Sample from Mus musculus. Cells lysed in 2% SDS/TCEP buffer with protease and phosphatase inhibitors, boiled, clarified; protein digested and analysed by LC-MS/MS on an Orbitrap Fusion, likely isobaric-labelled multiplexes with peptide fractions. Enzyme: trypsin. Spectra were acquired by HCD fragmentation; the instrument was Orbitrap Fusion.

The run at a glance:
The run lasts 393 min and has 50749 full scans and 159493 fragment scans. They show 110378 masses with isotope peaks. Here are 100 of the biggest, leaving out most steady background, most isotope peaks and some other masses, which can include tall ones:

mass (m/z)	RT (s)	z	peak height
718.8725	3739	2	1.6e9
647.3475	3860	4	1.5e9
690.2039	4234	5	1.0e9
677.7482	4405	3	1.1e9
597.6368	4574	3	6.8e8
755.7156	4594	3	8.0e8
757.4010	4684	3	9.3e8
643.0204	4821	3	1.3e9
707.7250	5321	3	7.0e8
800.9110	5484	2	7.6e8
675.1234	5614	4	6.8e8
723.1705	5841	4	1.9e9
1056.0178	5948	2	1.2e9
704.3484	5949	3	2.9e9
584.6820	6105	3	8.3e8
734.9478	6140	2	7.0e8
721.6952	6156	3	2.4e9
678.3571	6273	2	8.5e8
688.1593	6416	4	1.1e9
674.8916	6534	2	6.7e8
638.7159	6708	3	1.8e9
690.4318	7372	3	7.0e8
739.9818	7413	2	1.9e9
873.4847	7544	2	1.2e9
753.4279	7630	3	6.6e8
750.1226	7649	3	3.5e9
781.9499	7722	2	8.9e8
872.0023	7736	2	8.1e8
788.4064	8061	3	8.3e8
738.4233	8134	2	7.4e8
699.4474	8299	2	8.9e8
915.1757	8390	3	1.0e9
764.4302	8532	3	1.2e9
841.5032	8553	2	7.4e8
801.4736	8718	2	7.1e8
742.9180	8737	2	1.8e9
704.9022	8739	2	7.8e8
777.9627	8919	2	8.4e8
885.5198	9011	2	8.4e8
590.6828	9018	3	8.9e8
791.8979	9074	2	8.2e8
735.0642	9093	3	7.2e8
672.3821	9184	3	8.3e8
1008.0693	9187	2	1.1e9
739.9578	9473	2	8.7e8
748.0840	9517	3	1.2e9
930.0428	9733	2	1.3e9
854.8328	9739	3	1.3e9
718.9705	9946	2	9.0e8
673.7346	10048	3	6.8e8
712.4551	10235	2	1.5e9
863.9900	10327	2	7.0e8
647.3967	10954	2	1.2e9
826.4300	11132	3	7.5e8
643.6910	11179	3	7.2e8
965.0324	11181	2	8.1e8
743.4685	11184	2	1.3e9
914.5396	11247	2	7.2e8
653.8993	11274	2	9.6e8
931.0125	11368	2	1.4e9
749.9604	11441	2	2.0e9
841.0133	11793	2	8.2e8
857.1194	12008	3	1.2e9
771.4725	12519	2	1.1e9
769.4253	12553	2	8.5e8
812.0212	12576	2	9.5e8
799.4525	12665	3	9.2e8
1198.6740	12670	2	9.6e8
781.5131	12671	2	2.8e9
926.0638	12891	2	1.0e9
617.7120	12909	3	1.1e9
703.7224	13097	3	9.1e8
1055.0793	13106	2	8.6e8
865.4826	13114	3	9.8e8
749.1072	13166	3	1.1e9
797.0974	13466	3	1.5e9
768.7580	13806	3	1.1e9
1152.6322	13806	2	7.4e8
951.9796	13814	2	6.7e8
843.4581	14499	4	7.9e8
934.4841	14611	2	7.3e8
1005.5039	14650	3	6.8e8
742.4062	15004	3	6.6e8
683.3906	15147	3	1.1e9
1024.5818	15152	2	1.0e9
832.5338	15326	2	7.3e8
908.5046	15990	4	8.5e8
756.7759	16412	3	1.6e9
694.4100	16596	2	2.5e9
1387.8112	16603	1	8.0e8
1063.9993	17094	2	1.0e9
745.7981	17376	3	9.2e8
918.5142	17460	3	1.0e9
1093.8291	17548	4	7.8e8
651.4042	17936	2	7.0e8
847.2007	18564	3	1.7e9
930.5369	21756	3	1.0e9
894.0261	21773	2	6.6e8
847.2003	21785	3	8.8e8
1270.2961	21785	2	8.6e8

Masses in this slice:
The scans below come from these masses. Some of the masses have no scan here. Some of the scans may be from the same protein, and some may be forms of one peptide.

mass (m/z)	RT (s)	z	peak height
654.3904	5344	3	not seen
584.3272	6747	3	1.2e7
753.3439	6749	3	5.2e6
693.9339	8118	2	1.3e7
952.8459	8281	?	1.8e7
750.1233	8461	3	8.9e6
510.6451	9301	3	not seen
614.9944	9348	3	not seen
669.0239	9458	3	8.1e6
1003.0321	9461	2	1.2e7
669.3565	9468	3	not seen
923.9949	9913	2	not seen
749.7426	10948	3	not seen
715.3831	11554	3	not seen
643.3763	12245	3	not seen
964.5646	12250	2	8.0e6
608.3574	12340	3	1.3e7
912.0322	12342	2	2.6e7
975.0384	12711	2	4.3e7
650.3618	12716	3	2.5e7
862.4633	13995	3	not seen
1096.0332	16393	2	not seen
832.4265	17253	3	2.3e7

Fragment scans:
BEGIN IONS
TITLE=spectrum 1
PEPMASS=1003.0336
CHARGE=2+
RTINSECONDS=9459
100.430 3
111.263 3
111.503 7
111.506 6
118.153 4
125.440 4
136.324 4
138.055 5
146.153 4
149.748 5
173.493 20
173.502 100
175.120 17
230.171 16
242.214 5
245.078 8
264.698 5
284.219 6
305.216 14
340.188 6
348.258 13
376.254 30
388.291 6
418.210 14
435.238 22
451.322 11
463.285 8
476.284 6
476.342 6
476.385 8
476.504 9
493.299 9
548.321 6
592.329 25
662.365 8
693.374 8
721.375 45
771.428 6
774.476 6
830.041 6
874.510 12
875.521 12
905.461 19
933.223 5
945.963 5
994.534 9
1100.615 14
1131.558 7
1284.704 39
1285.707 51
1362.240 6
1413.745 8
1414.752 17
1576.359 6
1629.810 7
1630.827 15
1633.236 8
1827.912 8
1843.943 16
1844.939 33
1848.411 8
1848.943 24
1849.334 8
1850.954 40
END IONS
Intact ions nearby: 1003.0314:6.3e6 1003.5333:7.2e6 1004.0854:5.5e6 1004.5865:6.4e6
Top candidate: [+304.2071]-ASEEPSPELVNLPYR (99%)
Fragment annotation: 175.120: y1, 305.216: tag ion, 340.188: int(PEL), 348.258: a1, 376.254: b1, 418.210: y3-NH3, 435.238: y3, 463.285: b2, 548.321: y4, 592.329: b3, 662.365: y5, 693.374: a4, 721.375: b4, 874.510: y7, 875.521: y7 13C, 905.461: b6, 994.534: prec-NH3^2, 1100.615: y9, 1131.558: b8, 1284.704: y11, 1285.707: y11 13C, 1413.745: y12, 1629.810: y14

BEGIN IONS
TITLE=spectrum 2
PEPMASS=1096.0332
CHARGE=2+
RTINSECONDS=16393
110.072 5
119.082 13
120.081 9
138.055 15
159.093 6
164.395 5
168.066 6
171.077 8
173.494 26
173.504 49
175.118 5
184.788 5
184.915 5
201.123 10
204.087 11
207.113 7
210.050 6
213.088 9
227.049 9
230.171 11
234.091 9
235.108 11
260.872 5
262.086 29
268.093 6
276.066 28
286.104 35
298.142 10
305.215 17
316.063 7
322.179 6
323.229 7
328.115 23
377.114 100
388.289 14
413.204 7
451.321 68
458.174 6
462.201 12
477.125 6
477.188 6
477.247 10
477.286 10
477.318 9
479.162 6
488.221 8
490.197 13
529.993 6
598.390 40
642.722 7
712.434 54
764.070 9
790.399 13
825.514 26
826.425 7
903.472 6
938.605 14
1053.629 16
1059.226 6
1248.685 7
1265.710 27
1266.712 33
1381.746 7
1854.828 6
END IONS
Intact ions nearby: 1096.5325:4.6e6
Top candidate: TC[+57.0215]DISFSDPDDLLNFK[+304.2071] (99%)
Fragment annotation: 120.081: immonium F, 201.123: int(IS), 207.113: int(SF-CO), 213.088: int(DP), 234.091: a2, 235.108: int(SF), 262.086: b2, 276.066: int(C[+57.0215]D), 305.215: tag ion, 328.115: int(DPD), 377.114: b3, 451.321: y1, 462.201: a4, 490.197: b4, 598.390: y2, 712.434: y3, 825.514: y4, 938.605: y5, 1053.629: y6, 1248.685: y8-NH3, 1265.710: y8, 1266.712: y8 13C

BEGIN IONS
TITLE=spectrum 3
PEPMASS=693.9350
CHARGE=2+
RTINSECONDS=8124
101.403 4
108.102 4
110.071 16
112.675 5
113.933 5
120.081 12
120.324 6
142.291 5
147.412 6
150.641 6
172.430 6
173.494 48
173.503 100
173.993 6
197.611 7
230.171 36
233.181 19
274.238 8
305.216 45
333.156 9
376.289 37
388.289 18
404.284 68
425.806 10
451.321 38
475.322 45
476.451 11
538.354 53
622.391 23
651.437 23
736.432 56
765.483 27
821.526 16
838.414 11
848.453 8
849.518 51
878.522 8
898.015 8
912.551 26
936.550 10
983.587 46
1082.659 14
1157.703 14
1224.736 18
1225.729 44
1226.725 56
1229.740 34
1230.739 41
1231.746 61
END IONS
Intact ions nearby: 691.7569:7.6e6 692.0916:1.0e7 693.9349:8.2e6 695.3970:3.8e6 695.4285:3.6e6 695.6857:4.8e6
Top candidate: [+304.2071]-VAFNISK[+304.2071] (99%)
Fragment annotation: 120.081: immonium F, 305.216: tag ion, 333.156: int(AFN), 376.289: a1, 404.284: b1, 451.321: y1, 475.322: b2, 538.354: y2, 622.391: b3, 651.437: y3, 736.432: b4, 765.483: y4, 821.526: a5, 849.518: b5, 912.551: y5, 936.550: b6, 983.587: y6

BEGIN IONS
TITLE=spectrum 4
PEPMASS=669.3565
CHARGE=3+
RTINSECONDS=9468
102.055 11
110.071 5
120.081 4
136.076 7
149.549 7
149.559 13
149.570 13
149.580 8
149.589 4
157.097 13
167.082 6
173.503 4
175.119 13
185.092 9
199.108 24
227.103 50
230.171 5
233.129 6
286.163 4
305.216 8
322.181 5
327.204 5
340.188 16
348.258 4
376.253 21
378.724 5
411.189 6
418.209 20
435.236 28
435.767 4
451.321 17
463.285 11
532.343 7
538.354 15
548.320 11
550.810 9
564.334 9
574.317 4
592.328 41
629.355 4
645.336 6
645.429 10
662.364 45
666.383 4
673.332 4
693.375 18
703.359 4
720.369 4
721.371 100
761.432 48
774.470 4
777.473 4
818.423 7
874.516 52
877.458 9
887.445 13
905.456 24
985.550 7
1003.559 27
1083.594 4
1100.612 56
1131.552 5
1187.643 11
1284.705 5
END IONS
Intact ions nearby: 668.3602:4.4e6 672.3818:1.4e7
Top candidate: [+304.2071]-ASEEPSPELVNLPYR picked at isotope +1 (99%)
Fragment annotation: 102.055: immonium E, 136.076: immonium Y, 157.097: int(PS-CO), 167.082: int(PS-H2O), 175.119: y1, 185.092: int(PS), 199.108: int(EP-CO), 227.103: int(EP), 305.216: tag ion, 327.204: int(LVN), 340.188: int(PEL), 348.258: a1, 376.253: b1, 411.189: int(EPSP), 418.209: y3-NH3, 435.236: y3, 463.285: b2, 548.320: y4, 550.810: y9^2, 564.334: a3, 574.317: b3-H2O, 592.328: b3, 645.336: y5-NH3, 662.364: y5, 666.383: int(PELVNL), 693.375: a4, 703.359: b4-H2O, 721.371: b4, 761.432: y6, 818.423: b5, 874.516: y7, 877.458: a6, 887.445: b6-H2O, 905.456: b6, 985.550: y8-H2O, 1003.559: y8, 1083.594: y9-NH3, 1100.612: y9, 1131.552: b8, 1187.643: y10, 1284.705: y11

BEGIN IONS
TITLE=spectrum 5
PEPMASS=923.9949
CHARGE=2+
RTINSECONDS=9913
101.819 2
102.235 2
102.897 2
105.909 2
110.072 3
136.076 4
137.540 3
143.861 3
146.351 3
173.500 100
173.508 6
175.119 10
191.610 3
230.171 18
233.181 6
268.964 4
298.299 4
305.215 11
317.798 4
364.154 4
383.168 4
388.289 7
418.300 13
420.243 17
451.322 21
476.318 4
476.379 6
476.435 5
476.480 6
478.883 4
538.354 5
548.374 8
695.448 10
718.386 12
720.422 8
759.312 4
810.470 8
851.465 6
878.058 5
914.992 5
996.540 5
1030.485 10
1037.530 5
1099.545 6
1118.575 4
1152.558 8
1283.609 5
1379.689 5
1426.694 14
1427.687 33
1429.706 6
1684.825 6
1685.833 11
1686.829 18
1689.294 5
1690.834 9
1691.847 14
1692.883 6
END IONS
Top candidate: [+304.2071]-LSSQMADDMLK[+304.2071] (99%)
Fragment annotation: 305.215: tag ion, 418.300: b1, 451.322: y1, 695.448: y3, 720.422: b4, 810.470: y4, 851.465: b5, 914.992: prec-H2O^2, 996.540: y6, 1037.530: b7, 1152.558: b8, 1283.609: b9, 1429.706: y10

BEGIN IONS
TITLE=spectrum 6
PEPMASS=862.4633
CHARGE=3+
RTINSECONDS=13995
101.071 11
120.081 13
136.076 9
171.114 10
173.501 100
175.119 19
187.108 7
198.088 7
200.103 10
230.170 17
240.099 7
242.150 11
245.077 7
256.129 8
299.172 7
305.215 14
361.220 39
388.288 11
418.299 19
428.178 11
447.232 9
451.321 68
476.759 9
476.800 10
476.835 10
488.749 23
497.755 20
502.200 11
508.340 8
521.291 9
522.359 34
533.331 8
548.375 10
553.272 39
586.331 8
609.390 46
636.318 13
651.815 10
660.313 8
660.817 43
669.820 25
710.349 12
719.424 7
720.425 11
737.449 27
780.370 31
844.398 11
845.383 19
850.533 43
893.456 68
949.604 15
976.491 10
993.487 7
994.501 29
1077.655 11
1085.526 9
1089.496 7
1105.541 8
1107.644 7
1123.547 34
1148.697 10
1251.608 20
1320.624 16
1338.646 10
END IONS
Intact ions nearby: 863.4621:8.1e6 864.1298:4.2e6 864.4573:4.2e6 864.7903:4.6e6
Top candidate: [+304.2071]-TDDSGLTEQSVAQVLQSAK[+304.2071] (90%)
Fragment annotation: 101.071: immonium Q, 171.114: int(GL), 187.108: int(SV), 200.103: int(AQ), 242.150: int(LQ), 299.172: int(VAQ), 305.215: tag ion, 451.321: y1, 521.291: b2, 522.359: y2, 609.390: y3, 636.318: b3, 720.425: y4-NH3, 737.449: y4, 780.370: b5, 850.533: y5, 893.456: b6, 949.604: y6, 976.491: b7-H2O, 994.501: b7, 1077.655: y7, 1105.541: b8-H2O, 1123.547: b8, 1148.697: y8, 1251.608: b9, 1320.624: b10-H2O, 1338.646: b10

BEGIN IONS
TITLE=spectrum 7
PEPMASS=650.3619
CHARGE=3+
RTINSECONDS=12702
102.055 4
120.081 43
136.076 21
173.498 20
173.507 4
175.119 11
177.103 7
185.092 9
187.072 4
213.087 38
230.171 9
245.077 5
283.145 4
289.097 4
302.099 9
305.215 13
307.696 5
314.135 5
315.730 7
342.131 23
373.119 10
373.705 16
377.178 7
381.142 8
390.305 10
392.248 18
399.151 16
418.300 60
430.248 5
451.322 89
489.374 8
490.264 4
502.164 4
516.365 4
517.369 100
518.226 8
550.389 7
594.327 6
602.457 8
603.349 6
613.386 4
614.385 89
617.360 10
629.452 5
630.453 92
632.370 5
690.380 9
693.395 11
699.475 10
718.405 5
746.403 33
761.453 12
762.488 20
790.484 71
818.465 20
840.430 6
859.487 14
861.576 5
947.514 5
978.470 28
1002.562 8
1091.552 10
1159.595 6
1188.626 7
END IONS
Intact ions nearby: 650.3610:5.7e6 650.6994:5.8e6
Top candidate: [+304.2071]-LVIC[+57.0215]PDEGFYK[+304.2071] (99%)
Fragment annotation: 102.055: immonium E, 120.081: immonium F, 136.076: immonium Y, 185.092: int(PD-CO), 187.072: int(EG), 213.087: int(PD), 245.077: int(DE), 302.099: int(DEG), 305.215: tag ion, 307.696: y2^2, 342.131: int(PDE), 373.119: int(C[+57.0215]PD), 390.305: a1, 399.151: int(PDEG), 418.300: b1, 451.322: y1, 489.374: a2, 502.164: int(C[+57.0215]PDE), 517.369: b2, 602.457: a3, 614.385: y2, 630.453: b3, 761.453: y3, 762.488: a4, 790.484: b4, 947.514: y5, 1002.562: b6, 1159.595: y7, 1188.626: b8

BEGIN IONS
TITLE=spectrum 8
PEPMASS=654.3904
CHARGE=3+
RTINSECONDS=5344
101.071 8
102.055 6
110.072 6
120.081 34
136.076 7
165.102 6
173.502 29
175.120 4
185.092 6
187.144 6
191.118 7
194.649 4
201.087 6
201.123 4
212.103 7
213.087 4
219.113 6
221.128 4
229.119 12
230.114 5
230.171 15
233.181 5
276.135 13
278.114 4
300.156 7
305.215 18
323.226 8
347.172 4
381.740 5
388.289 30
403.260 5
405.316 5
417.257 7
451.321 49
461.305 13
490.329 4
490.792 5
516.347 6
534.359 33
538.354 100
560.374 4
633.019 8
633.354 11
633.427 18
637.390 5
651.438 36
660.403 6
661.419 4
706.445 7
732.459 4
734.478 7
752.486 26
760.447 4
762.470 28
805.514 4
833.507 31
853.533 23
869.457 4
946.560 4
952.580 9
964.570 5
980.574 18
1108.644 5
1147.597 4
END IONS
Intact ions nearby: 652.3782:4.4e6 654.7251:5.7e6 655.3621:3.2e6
Top candidate: TK[+304.2071]VEAFQTTISK[+304.2071] (99%)
Fragment annotation: 101.071: immonium Q, 102.055: immonium E, 120.081: immonium F, 191.118: int(AF-CO), 201.087: int(EA), 201.123: int(IS), 212.103: int(QT-H2O), 219.113: int(AF), 229.119: int(VE), 230.114: int(QT), 276.135: int(FQ), 300.156: int(VEA), 305.215: tag ion, 347.172: int(AFQ), 381.740: b4^2, 417.257: b5^2, 451.321: y1, 490.792: b6^2, 516.347: b2-H2O, 534.359: b2, 538.354: y2, 633.427: b3, 651.438: y3, 661.419: int(K[+304.2071]VE), 732.459: int(K[+304.2071]VEA), 734.478: y4-H2O, 752.486: y4, 762.470: b4, 805.514: a5, 833.507: b5, 853.533: y5, 952.580: a6, 964.570: y6-NH3, 980.574: b6, 1108.644: b7

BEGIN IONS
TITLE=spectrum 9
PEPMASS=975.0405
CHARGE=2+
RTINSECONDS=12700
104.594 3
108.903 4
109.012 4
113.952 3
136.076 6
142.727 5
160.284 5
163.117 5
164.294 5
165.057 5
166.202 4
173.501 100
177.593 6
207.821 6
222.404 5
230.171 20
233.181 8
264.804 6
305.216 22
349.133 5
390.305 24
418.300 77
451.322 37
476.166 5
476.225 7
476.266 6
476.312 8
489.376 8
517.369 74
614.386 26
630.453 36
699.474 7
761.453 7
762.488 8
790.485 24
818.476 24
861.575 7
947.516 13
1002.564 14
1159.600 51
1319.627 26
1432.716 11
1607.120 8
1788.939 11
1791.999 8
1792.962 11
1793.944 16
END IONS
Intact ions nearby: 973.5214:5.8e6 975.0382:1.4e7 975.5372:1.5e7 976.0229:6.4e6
Same neutral mass as scan 7, at another charge and at about the same time. Shared peaks include scan 7's b3, b4, b6, y1, y2, y3, y5 and y7.
Top candidate: [+304.2071]-LVIC[+57.0215]PDEGFYK[+304.2071] (99%)
Fragment annotation: 136.076: immonium Y, 305.216: tag ion, 390.305: a1, 418.300: b1, 451.322: y1, 489.376: a2, 517.369: b2, 614.386: y2, 630.453: b3, 761.453: y3, 762.488: a4, 790.485: b4, 818.476: y4, 947.516: y5, 1002.564: b6, 1159.600: y7, 1319.627: y8, 1432.716: y9

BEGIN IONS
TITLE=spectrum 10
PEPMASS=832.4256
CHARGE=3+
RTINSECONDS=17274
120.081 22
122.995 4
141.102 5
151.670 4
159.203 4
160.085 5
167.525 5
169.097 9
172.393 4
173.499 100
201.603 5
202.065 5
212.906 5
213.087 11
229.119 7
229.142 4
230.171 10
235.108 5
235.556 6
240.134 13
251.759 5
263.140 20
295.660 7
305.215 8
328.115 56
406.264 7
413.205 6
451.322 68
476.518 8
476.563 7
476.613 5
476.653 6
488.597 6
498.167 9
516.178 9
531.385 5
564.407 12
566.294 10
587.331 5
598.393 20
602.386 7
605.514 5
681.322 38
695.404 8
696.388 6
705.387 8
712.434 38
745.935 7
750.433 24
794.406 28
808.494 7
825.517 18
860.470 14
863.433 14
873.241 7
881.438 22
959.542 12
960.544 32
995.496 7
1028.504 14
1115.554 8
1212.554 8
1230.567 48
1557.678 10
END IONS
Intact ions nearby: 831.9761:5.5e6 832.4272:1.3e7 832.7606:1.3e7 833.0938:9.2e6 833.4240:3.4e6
Compared with scan 2, the neutral mass is about 304.20 Da heavier. Recurring here: that scan's y1, y2, y3 and y4. Shifted by that mass: scan 2's b2 to 566.294, b3 to 681.322, b4 to 794.406.
Top candidate: [+304.2071]-TC[+57.0215]DISFSDPDDLLNFK[+304.2071] (99%)
Fragment annotation: 120.081: immonium F, 213.087: int(DP), 229.119: int(DI), 235.108: int(SF), 305.215: tag ion, 328.115: int(DPD), 406.264: b1, 451.322: y1, 566.294: b2, 598.393: y2, 681.322: b3, 695.404: y3-NH3, 712.434: y3, 794.406: b4, 808.494: y4-NH3, 825.517: y4, 863.433: b5-H2O, 881.438: b5, 1028.504: b6, 1212.554: b8-H2O, 1230.567: b8, 1557.678: b11

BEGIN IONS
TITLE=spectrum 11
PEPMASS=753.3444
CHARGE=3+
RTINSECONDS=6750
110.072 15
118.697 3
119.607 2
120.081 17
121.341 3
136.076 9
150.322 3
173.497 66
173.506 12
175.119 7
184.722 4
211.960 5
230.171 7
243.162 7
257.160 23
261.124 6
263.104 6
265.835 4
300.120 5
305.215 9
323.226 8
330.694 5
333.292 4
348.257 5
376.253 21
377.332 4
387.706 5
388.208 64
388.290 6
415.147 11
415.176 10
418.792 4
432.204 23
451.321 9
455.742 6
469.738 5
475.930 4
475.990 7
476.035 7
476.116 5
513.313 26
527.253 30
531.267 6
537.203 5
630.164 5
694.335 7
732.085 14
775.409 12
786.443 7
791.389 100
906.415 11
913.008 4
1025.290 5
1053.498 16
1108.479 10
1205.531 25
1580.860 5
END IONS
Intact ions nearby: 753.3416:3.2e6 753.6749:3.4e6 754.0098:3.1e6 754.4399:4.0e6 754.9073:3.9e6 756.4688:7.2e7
Top candidate: [+304.2071]-AHFDYDPSDDPYVPC[+57.0215]R (99%)
Fragment annotation: 110.072: immonium H, 120.081: immonium F, 136.076: immonium Y, 175.119: y1, 257.160: b2^2, 261.124: int(PY), 263.104: int(FD), 300.120: int(DPS), 305.215: tag ion, 330.694: b3^2, 348.257: a1, 376.253: b1, 388.208: b4^2, 415.147: int(DPSD), 415.176: y3-NH3, 432.204: y3, 469.738: b5^2, 513.313: b2, 527.253: b6^2, 531.267: y4, 694.335: y5, 775.409: b4, 791.389: y6, 906.415: y7, 1053.498: b6, 1108.479: y9, 1205.531: y10

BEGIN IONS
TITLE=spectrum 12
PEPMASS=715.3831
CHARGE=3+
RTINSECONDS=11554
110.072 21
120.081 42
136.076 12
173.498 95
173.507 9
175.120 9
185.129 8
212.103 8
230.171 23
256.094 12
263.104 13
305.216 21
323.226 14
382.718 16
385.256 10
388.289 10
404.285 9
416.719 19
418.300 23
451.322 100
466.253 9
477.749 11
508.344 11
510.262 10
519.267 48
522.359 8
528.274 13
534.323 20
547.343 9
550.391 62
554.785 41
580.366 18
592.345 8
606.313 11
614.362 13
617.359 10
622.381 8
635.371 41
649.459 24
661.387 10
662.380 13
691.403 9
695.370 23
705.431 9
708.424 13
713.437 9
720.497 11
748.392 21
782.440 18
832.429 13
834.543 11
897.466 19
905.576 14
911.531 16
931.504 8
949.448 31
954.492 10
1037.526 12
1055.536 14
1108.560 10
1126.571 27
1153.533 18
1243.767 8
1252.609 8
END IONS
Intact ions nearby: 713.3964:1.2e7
Top candidate: [+304.2071]-IEDGN[+0.9840]DFGVAIQEK[+304.2071] (95%)
Fragment annotation: 120.081: immonium F, 305.216: tag ion, 418.300: b1, 451.322: y1, 547.343: b2, 580.366: y2, 691.403: y3-NH3, 708.424: y3, 949.448: b6, 1153.533: b8, 1252.609: b9

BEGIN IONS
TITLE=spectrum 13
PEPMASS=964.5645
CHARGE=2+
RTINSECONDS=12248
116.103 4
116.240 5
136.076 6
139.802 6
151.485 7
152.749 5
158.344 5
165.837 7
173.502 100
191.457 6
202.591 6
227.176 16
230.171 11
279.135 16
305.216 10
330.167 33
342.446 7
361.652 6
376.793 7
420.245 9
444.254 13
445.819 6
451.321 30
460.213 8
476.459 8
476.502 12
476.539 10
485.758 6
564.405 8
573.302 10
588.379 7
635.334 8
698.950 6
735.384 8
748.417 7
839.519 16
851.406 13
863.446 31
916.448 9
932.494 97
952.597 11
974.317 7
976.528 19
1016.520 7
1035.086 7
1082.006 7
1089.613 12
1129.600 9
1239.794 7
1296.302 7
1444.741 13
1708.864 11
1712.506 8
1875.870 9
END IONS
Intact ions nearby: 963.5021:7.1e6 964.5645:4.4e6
Top candidate: [+304.2071]-ENSIDILSSTIK[+304.2071] (99%)
Fragment annotation: 305.216: tag ion, 451.321: y1, 564.405: y2, 635.334: b3, 748.417: b4, 839.519: y5, 863.446: b5, 952.597: y6, 976.528: b6, 1089.613: b7

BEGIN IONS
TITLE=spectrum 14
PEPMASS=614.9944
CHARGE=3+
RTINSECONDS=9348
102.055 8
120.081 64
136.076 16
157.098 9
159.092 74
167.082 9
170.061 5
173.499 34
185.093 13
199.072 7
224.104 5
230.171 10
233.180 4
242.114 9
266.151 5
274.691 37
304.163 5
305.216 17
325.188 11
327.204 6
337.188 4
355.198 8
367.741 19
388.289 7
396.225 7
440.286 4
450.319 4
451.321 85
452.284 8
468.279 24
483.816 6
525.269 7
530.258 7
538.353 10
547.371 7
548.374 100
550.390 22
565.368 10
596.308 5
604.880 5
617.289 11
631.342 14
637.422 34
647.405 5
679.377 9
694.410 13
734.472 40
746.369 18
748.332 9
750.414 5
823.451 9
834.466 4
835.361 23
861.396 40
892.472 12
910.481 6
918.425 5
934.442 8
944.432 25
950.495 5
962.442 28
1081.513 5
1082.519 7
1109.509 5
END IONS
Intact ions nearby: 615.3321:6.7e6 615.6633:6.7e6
Top candidate: [+304.2071]-YYDDTFPSVK[+304.2071] (99%)
Fragment annotation: 120.081: immonium F, 136.076: immonium Y, 157.098: int(PS-CO), 167.082: int(PS-H2O), 185.093: int(PS), 305.216: tag ion, 367.741: y4^2, 440.286: a1, 451.321: y1, 468.279: b1, 550.390: y2, 631.342: b2, 637.422: y3, 734.472: y4, 746.369: b3, 861.396: b4, 944.432: b5-H2O, 962.442: b5, 1081.513: a6, 1109.509: b6

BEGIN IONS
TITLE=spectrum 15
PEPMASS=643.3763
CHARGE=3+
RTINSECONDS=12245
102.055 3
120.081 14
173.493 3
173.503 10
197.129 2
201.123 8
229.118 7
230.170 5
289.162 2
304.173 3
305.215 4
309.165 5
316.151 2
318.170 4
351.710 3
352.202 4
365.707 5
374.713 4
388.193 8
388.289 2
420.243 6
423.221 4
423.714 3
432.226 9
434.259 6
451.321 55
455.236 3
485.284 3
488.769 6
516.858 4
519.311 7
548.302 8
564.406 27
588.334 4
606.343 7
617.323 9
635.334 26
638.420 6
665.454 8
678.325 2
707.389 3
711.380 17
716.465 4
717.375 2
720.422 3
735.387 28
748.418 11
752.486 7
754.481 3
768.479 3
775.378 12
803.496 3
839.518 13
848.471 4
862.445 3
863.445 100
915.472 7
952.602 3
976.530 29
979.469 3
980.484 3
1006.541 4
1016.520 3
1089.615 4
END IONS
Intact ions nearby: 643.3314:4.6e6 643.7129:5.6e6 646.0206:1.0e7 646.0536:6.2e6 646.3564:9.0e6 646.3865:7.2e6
The same neutral mass as scan 13, at another charge and at about the same time. The peaks in common include scan 13's b4, b5, b6, b7, y1, y2, y5 and y6.
Top candidate: [+304.2071]-ENSIDILSSTIK[+304.2071] (99%)
Fragment annotation: 102.055: immonium E, 201.123: int(SI), 229.118: int(ID), 305.215: tag ion, 316.151: int(SID), 434.259: b1, 451.321: y1, 548.302: b2, 564.406: y2, 617.323: b3-H2O, 635.334: b3, 665.454: y3, 720.422: a4, 748.418: b4, 752.486: y4, 839.518: y5, 863.445: b5, 952.602: y6, 976.530: b6, 1089.615: b7

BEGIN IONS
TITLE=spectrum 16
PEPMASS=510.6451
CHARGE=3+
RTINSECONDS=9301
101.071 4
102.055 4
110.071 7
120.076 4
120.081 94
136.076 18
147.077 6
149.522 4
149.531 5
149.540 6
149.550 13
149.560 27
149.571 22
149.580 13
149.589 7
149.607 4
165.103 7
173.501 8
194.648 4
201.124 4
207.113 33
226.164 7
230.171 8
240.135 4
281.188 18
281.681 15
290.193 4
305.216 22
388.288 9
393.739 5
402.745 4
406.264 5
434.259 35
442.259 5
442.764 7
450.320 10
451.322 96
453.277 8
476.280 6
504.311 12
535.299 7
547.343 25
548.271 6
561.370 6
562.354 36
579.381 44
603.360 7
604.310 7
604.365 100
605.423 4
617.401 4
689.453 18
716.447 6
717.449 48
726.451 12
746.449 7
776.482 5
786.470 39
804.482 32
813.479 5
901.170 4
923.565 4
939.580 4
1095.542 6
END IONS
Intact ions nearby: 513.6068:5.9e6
Top candidate: [+304.2071]-ELGLSFQK[+304.2071] (99%)
Fragment annotation: 101.071: immonium Q, 102.055: immonium E, 120.081: immonium F, 201.124: int(LS), 226.164: y1^2, 281.681: y2-NH3^2, 290.193: y2^2, 305.216: tag ion, 406.264: a1, 434.259: b1, 451.322: y1, 547.343: b2, 561.370: y2-H2O, 562.354: y2-NH3, 579.381: y2, 604.365: b3, 689.453: a4, 717.449: b4, 726.451: y3, 776.482: a5, 786.470: b5-H2O, 804.482: b5, 813.479: y4

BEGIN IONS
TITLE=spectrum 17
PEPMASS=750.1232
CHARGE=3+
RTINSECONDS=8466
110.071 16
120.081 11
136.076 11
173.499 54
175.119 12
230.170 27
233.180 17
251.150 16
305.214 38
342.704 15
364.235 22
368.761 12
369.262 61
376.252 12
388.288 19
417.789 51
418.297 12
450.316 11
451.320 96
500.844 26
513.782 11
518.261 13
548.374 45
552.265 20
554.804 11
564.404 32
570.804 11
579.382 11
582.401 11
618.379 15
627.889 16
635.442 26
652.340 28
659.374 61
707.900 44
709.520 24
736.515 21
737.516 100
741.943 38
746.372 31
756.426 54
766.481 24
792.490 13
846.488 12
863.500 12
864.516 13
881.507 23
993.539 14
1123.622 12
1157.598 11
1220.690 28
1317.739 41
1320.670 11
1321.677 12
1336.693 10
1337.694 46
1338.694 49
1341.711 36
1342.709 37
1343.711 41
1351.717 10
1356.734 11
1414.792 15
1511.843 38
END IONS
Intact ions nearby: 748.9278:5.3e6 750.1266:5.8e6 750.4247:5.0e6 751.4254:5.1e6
Top candidate: [+304.2071]-K[+304.2071]PPPPELDMAIK[+304.2071] (99%)
Fragment annotation: 305.214: tag ion, 369.262: b1^2, 417.789: b2^2, 451.320: y1, 518.261: int(PPPPE), 552.265: int(PPELD), 564.404: y2, 627.889: b6^2, 635.442: y3, 659.374: y9^2, 707.900: y10^2, 709.520: a1, 737.516: b1, 741.943: b8^2, 756.426: y11^2, 766.481: y4, 863.500: y5-H2O, 881.507: y5, 1220.690: y8, 1317.739: y9, 1414.792: y10, 1511.843: y11

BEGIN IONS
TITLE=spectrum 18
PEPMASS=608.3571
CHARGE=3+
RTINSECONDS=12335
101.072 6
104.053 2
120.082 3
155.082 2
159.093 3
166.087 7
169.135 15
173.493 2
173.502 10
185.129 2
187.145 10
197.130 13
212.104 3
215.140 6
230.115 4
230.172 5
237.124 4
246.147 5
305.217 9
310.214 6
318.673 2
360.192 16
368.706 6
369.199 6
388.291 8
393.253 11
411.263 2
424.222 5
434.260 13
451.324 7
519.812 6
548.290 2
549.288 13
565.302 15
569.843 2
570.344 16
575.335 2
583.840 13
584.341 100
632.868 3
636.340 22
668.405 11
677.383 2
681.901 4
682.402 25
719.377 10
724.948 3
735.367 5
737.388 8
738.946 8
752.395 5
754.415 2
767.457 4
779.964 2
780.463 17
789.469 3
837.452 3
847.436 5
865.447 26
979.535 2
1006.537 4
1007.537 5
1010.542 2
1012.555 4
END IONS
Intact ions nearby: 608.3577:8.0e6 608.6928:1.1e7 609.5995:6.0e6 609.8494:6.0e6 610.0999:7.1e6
Top candidate: [+304.2071]-EDWK[+304.2071]PVLTIN (99%)
Fragment annotation: 159.093: immonium W, 246.147: y2, 305.217: tag ion, 310.214: int(PVL), 411.263: int(PVLT), 434.260: b1, 549.288: b2, 575.335: b4-H2O^2, 584.341: b4^2, 632.868: b5^2, 682.402: b6^2, 735.367: b3, 738.946: b7^2, 780.463: b8-H2O^2, 789.469: b8^2

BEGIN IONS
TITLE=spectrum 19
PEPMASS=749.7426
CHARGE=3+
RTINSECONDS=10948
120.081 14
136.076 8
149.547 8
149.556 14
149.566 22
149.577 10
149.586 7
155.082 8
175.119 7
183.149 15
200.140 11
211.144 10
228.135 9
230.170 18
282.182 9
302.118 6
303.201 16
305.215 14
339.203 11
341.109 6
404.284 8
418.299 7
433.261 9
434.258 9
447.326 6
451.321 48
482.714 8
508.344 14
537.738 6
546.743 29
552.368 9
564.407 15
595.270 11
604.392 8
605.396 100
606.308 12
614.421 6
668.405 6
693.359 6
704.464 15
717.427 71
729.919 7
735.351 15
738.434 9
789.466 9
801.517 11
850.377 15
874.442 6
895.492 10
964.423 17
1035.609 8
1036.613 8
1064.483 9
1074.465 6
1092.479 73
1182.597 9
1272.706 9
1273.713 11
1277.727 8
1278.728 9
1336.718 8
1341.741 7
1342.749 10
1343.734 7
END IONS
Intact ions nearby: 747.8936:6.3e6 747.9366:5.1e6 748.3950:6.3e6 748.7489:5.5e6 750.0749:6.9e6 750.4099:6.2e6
Top candidate: [+304.2071]-EGDEDNQPLAGLVPGK[+304.2071] (99%)
Fragment annotation: 282.182: int(PLA), 303.201: y3^2, 305.215: tag ion, 339.203: int(QPL), 434.258: b1, 451.321: y1, 508.344: y2, 605.396: y3, 606.308: b3, 704.464: y4, 735.351: b4, 850.377: b5, 964.423: b6, 1064.483: a7, 1074.465: b7-H2O, 1092.479: b7

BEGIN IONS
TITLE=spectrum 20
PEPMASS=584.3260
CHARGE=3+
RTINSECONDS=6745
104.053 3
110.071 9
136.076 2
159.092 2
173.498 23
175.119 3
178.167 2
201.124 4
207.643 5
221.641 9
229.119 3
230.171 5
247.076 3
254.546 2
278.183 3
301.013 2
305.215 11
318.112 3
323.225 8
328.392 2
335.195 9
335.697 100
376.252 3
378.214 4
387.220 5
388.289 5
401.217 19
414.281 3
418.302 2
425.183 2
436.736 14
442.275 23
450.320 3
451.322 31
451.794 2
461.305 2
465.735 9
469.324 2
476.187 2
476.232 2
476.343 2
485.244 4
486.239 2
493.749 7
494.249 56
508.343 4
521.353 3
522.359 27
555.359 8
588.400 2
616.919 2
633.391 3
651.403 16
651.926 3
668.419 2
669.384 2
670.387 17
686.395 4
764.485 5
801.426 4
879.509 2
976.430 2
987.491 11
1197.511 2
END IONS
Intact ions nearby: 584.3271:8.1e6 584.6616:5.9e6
Top candidate: [+304.2071]-HLDMADLEAK[+304.2071] (99%)
Fragment annotation: 104.053: immonium M, 110.071: immonium H, 201.124: int(LD-CO), 221.641: b1^2, 229.119: int(LD), 247.076: int(DM), 278.183: b2^2, 305.215: tag ion, 318.112: int(DMA), 335.697: b3^2, 401.217: b4^2, 414.281: a1, 436.736: b5^2, 442.275: b1, 451.322: y1, 485.244: b6-H2O^2, 494.249: b6^2, 522.359: y2, 555.359: b2, 633.391: y3-H2O, 651.403: y3, 670.387: b3, 764.485: y4, 801.426: b4, 879.509: y5, 987.491: b6

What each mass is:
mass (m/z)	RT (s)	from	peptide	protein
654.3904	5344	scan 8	TK[+304.2071]VEAFQTTISK[+304.2071]	Psme2
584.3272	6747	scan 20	[+304.2071]-HLDMADLEAK[+304.2071]	Gcat
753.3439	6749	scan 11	[+304.2071]-AHFDYDPSDDPYVPC[+57.0215]R	Pals1
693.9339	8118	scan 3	[+304.2071]-VAFNISK[+304.2071]	Chaf1b
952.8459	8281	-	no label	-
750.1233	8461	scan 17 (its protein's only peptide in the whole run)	[+304.2071]-K[+304.2071]PPPPELDMAIK[+304.2071]	UPF0690 protein C1orf52 homolog (Q9CWU4) (rests on one peptide)
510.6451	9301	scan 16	[+304.2071]-ELGLSFQK[+304.2071]	Pals1
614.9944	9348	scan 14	[+304.2071]-YYDDTFPSVK[+304.2071]	Copz2
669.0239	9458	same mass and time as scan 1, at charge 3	[+304.2071]-ASEEPSPELVNLPYR	Chaf1b
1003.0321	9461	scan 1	[+304.2071]-ASEEPSPELVNLPYR	Chaf1b
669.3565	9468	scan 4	[+304.2071]-ASEEPSPELVNLPYR picked at isotope +1	Chaf1b
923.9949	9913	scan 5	[+304.2071]-LSSQMADDMLK[+304.2071]	Gcat
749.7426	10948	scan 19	[+304.2071]-EGDEDNQPLAGLVPGK[+304.2071]	Pals1
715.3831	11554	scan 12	[+304.2071]-IEDGN[+0.9840]DFGVAIQEK[+304.2071]	Psme2
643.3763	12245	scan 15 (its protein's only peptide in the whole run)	[+304.2071]-ENSIDILSSTIK[+304.2071]	Czib (rests on one peptide)
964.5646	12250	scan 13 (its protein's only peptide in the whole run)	[+304.2071]-ENSIDILSSTIK[+304.2071]	Czib (rests on one peptide)
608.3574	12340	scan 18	[+304.2071]-EDWK[+304.2071]PVLTIN	Ube2m
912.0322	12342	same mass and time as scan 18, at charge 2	[+304.2071]-EDWK[+304.2071]PVLTIN	Ube2m
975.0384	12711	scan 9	[+304.2071]-LVIC[+57.0215]PDEGFYK[+304.2071]	Ube2m
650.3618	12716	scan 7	[+304.2071]-LVIC[+57.0215]PDEGFYK[+304.2071]	Ube2m
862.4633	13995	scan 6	[+304.2071]-TDDSGLTEQSVAQVLQSAK[+304.2071]	Copz2
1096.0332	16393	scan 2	TC[+57.0215]DISFSDPDDLLNFK[+304.2071]	Ube2m
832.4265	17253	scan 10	[+304.2071]-TC[+57.0215]DISFSDPDDLLNFK[+304.2071]	Ube2m

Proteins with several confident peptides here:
- Scans 1, 3 and 4: 2 peptides of Chromatin assembly factor 1 subunit B (Chaf1b, Q9D0N7). These scans cover residues 205-211 and 309-323 of its 572 residues.
- Scans 2, 7, 9, 10 and 18: 3 peptides of NEDD8-conjugating enzyme Ubc12 (Ube2m, P61082). These scans cover residues 46-72 and 117-126 of its 183 residues.
- Scans 5 and 20: 2 peptides of 2-amino-3-ketobutyrate coenzyme A ligase, mitochondrial (Gcat, O88986). These scans cover residues 175-184 and 355-365 of its 416 residues.
- Scans 6 and 14: 2 peptides of Coatomer subunit zeta-2 (Copz2, Q9JHH9). These scans cover residues 58-67 and 178-196 of its 205 residues.
- Scans 8 and 12: 2 peptides of Proteasome activator complex subunit 2 (Psme2, P97372). These scans cover residues 132-145 and 155-166 of its 239 residues.
- Scans 11, 16 and 19: 3 peptides of Protein PALS1 (Pals1, Q9JLB2). These scans cover residues 352-375 and 395-410 of its 675 residues.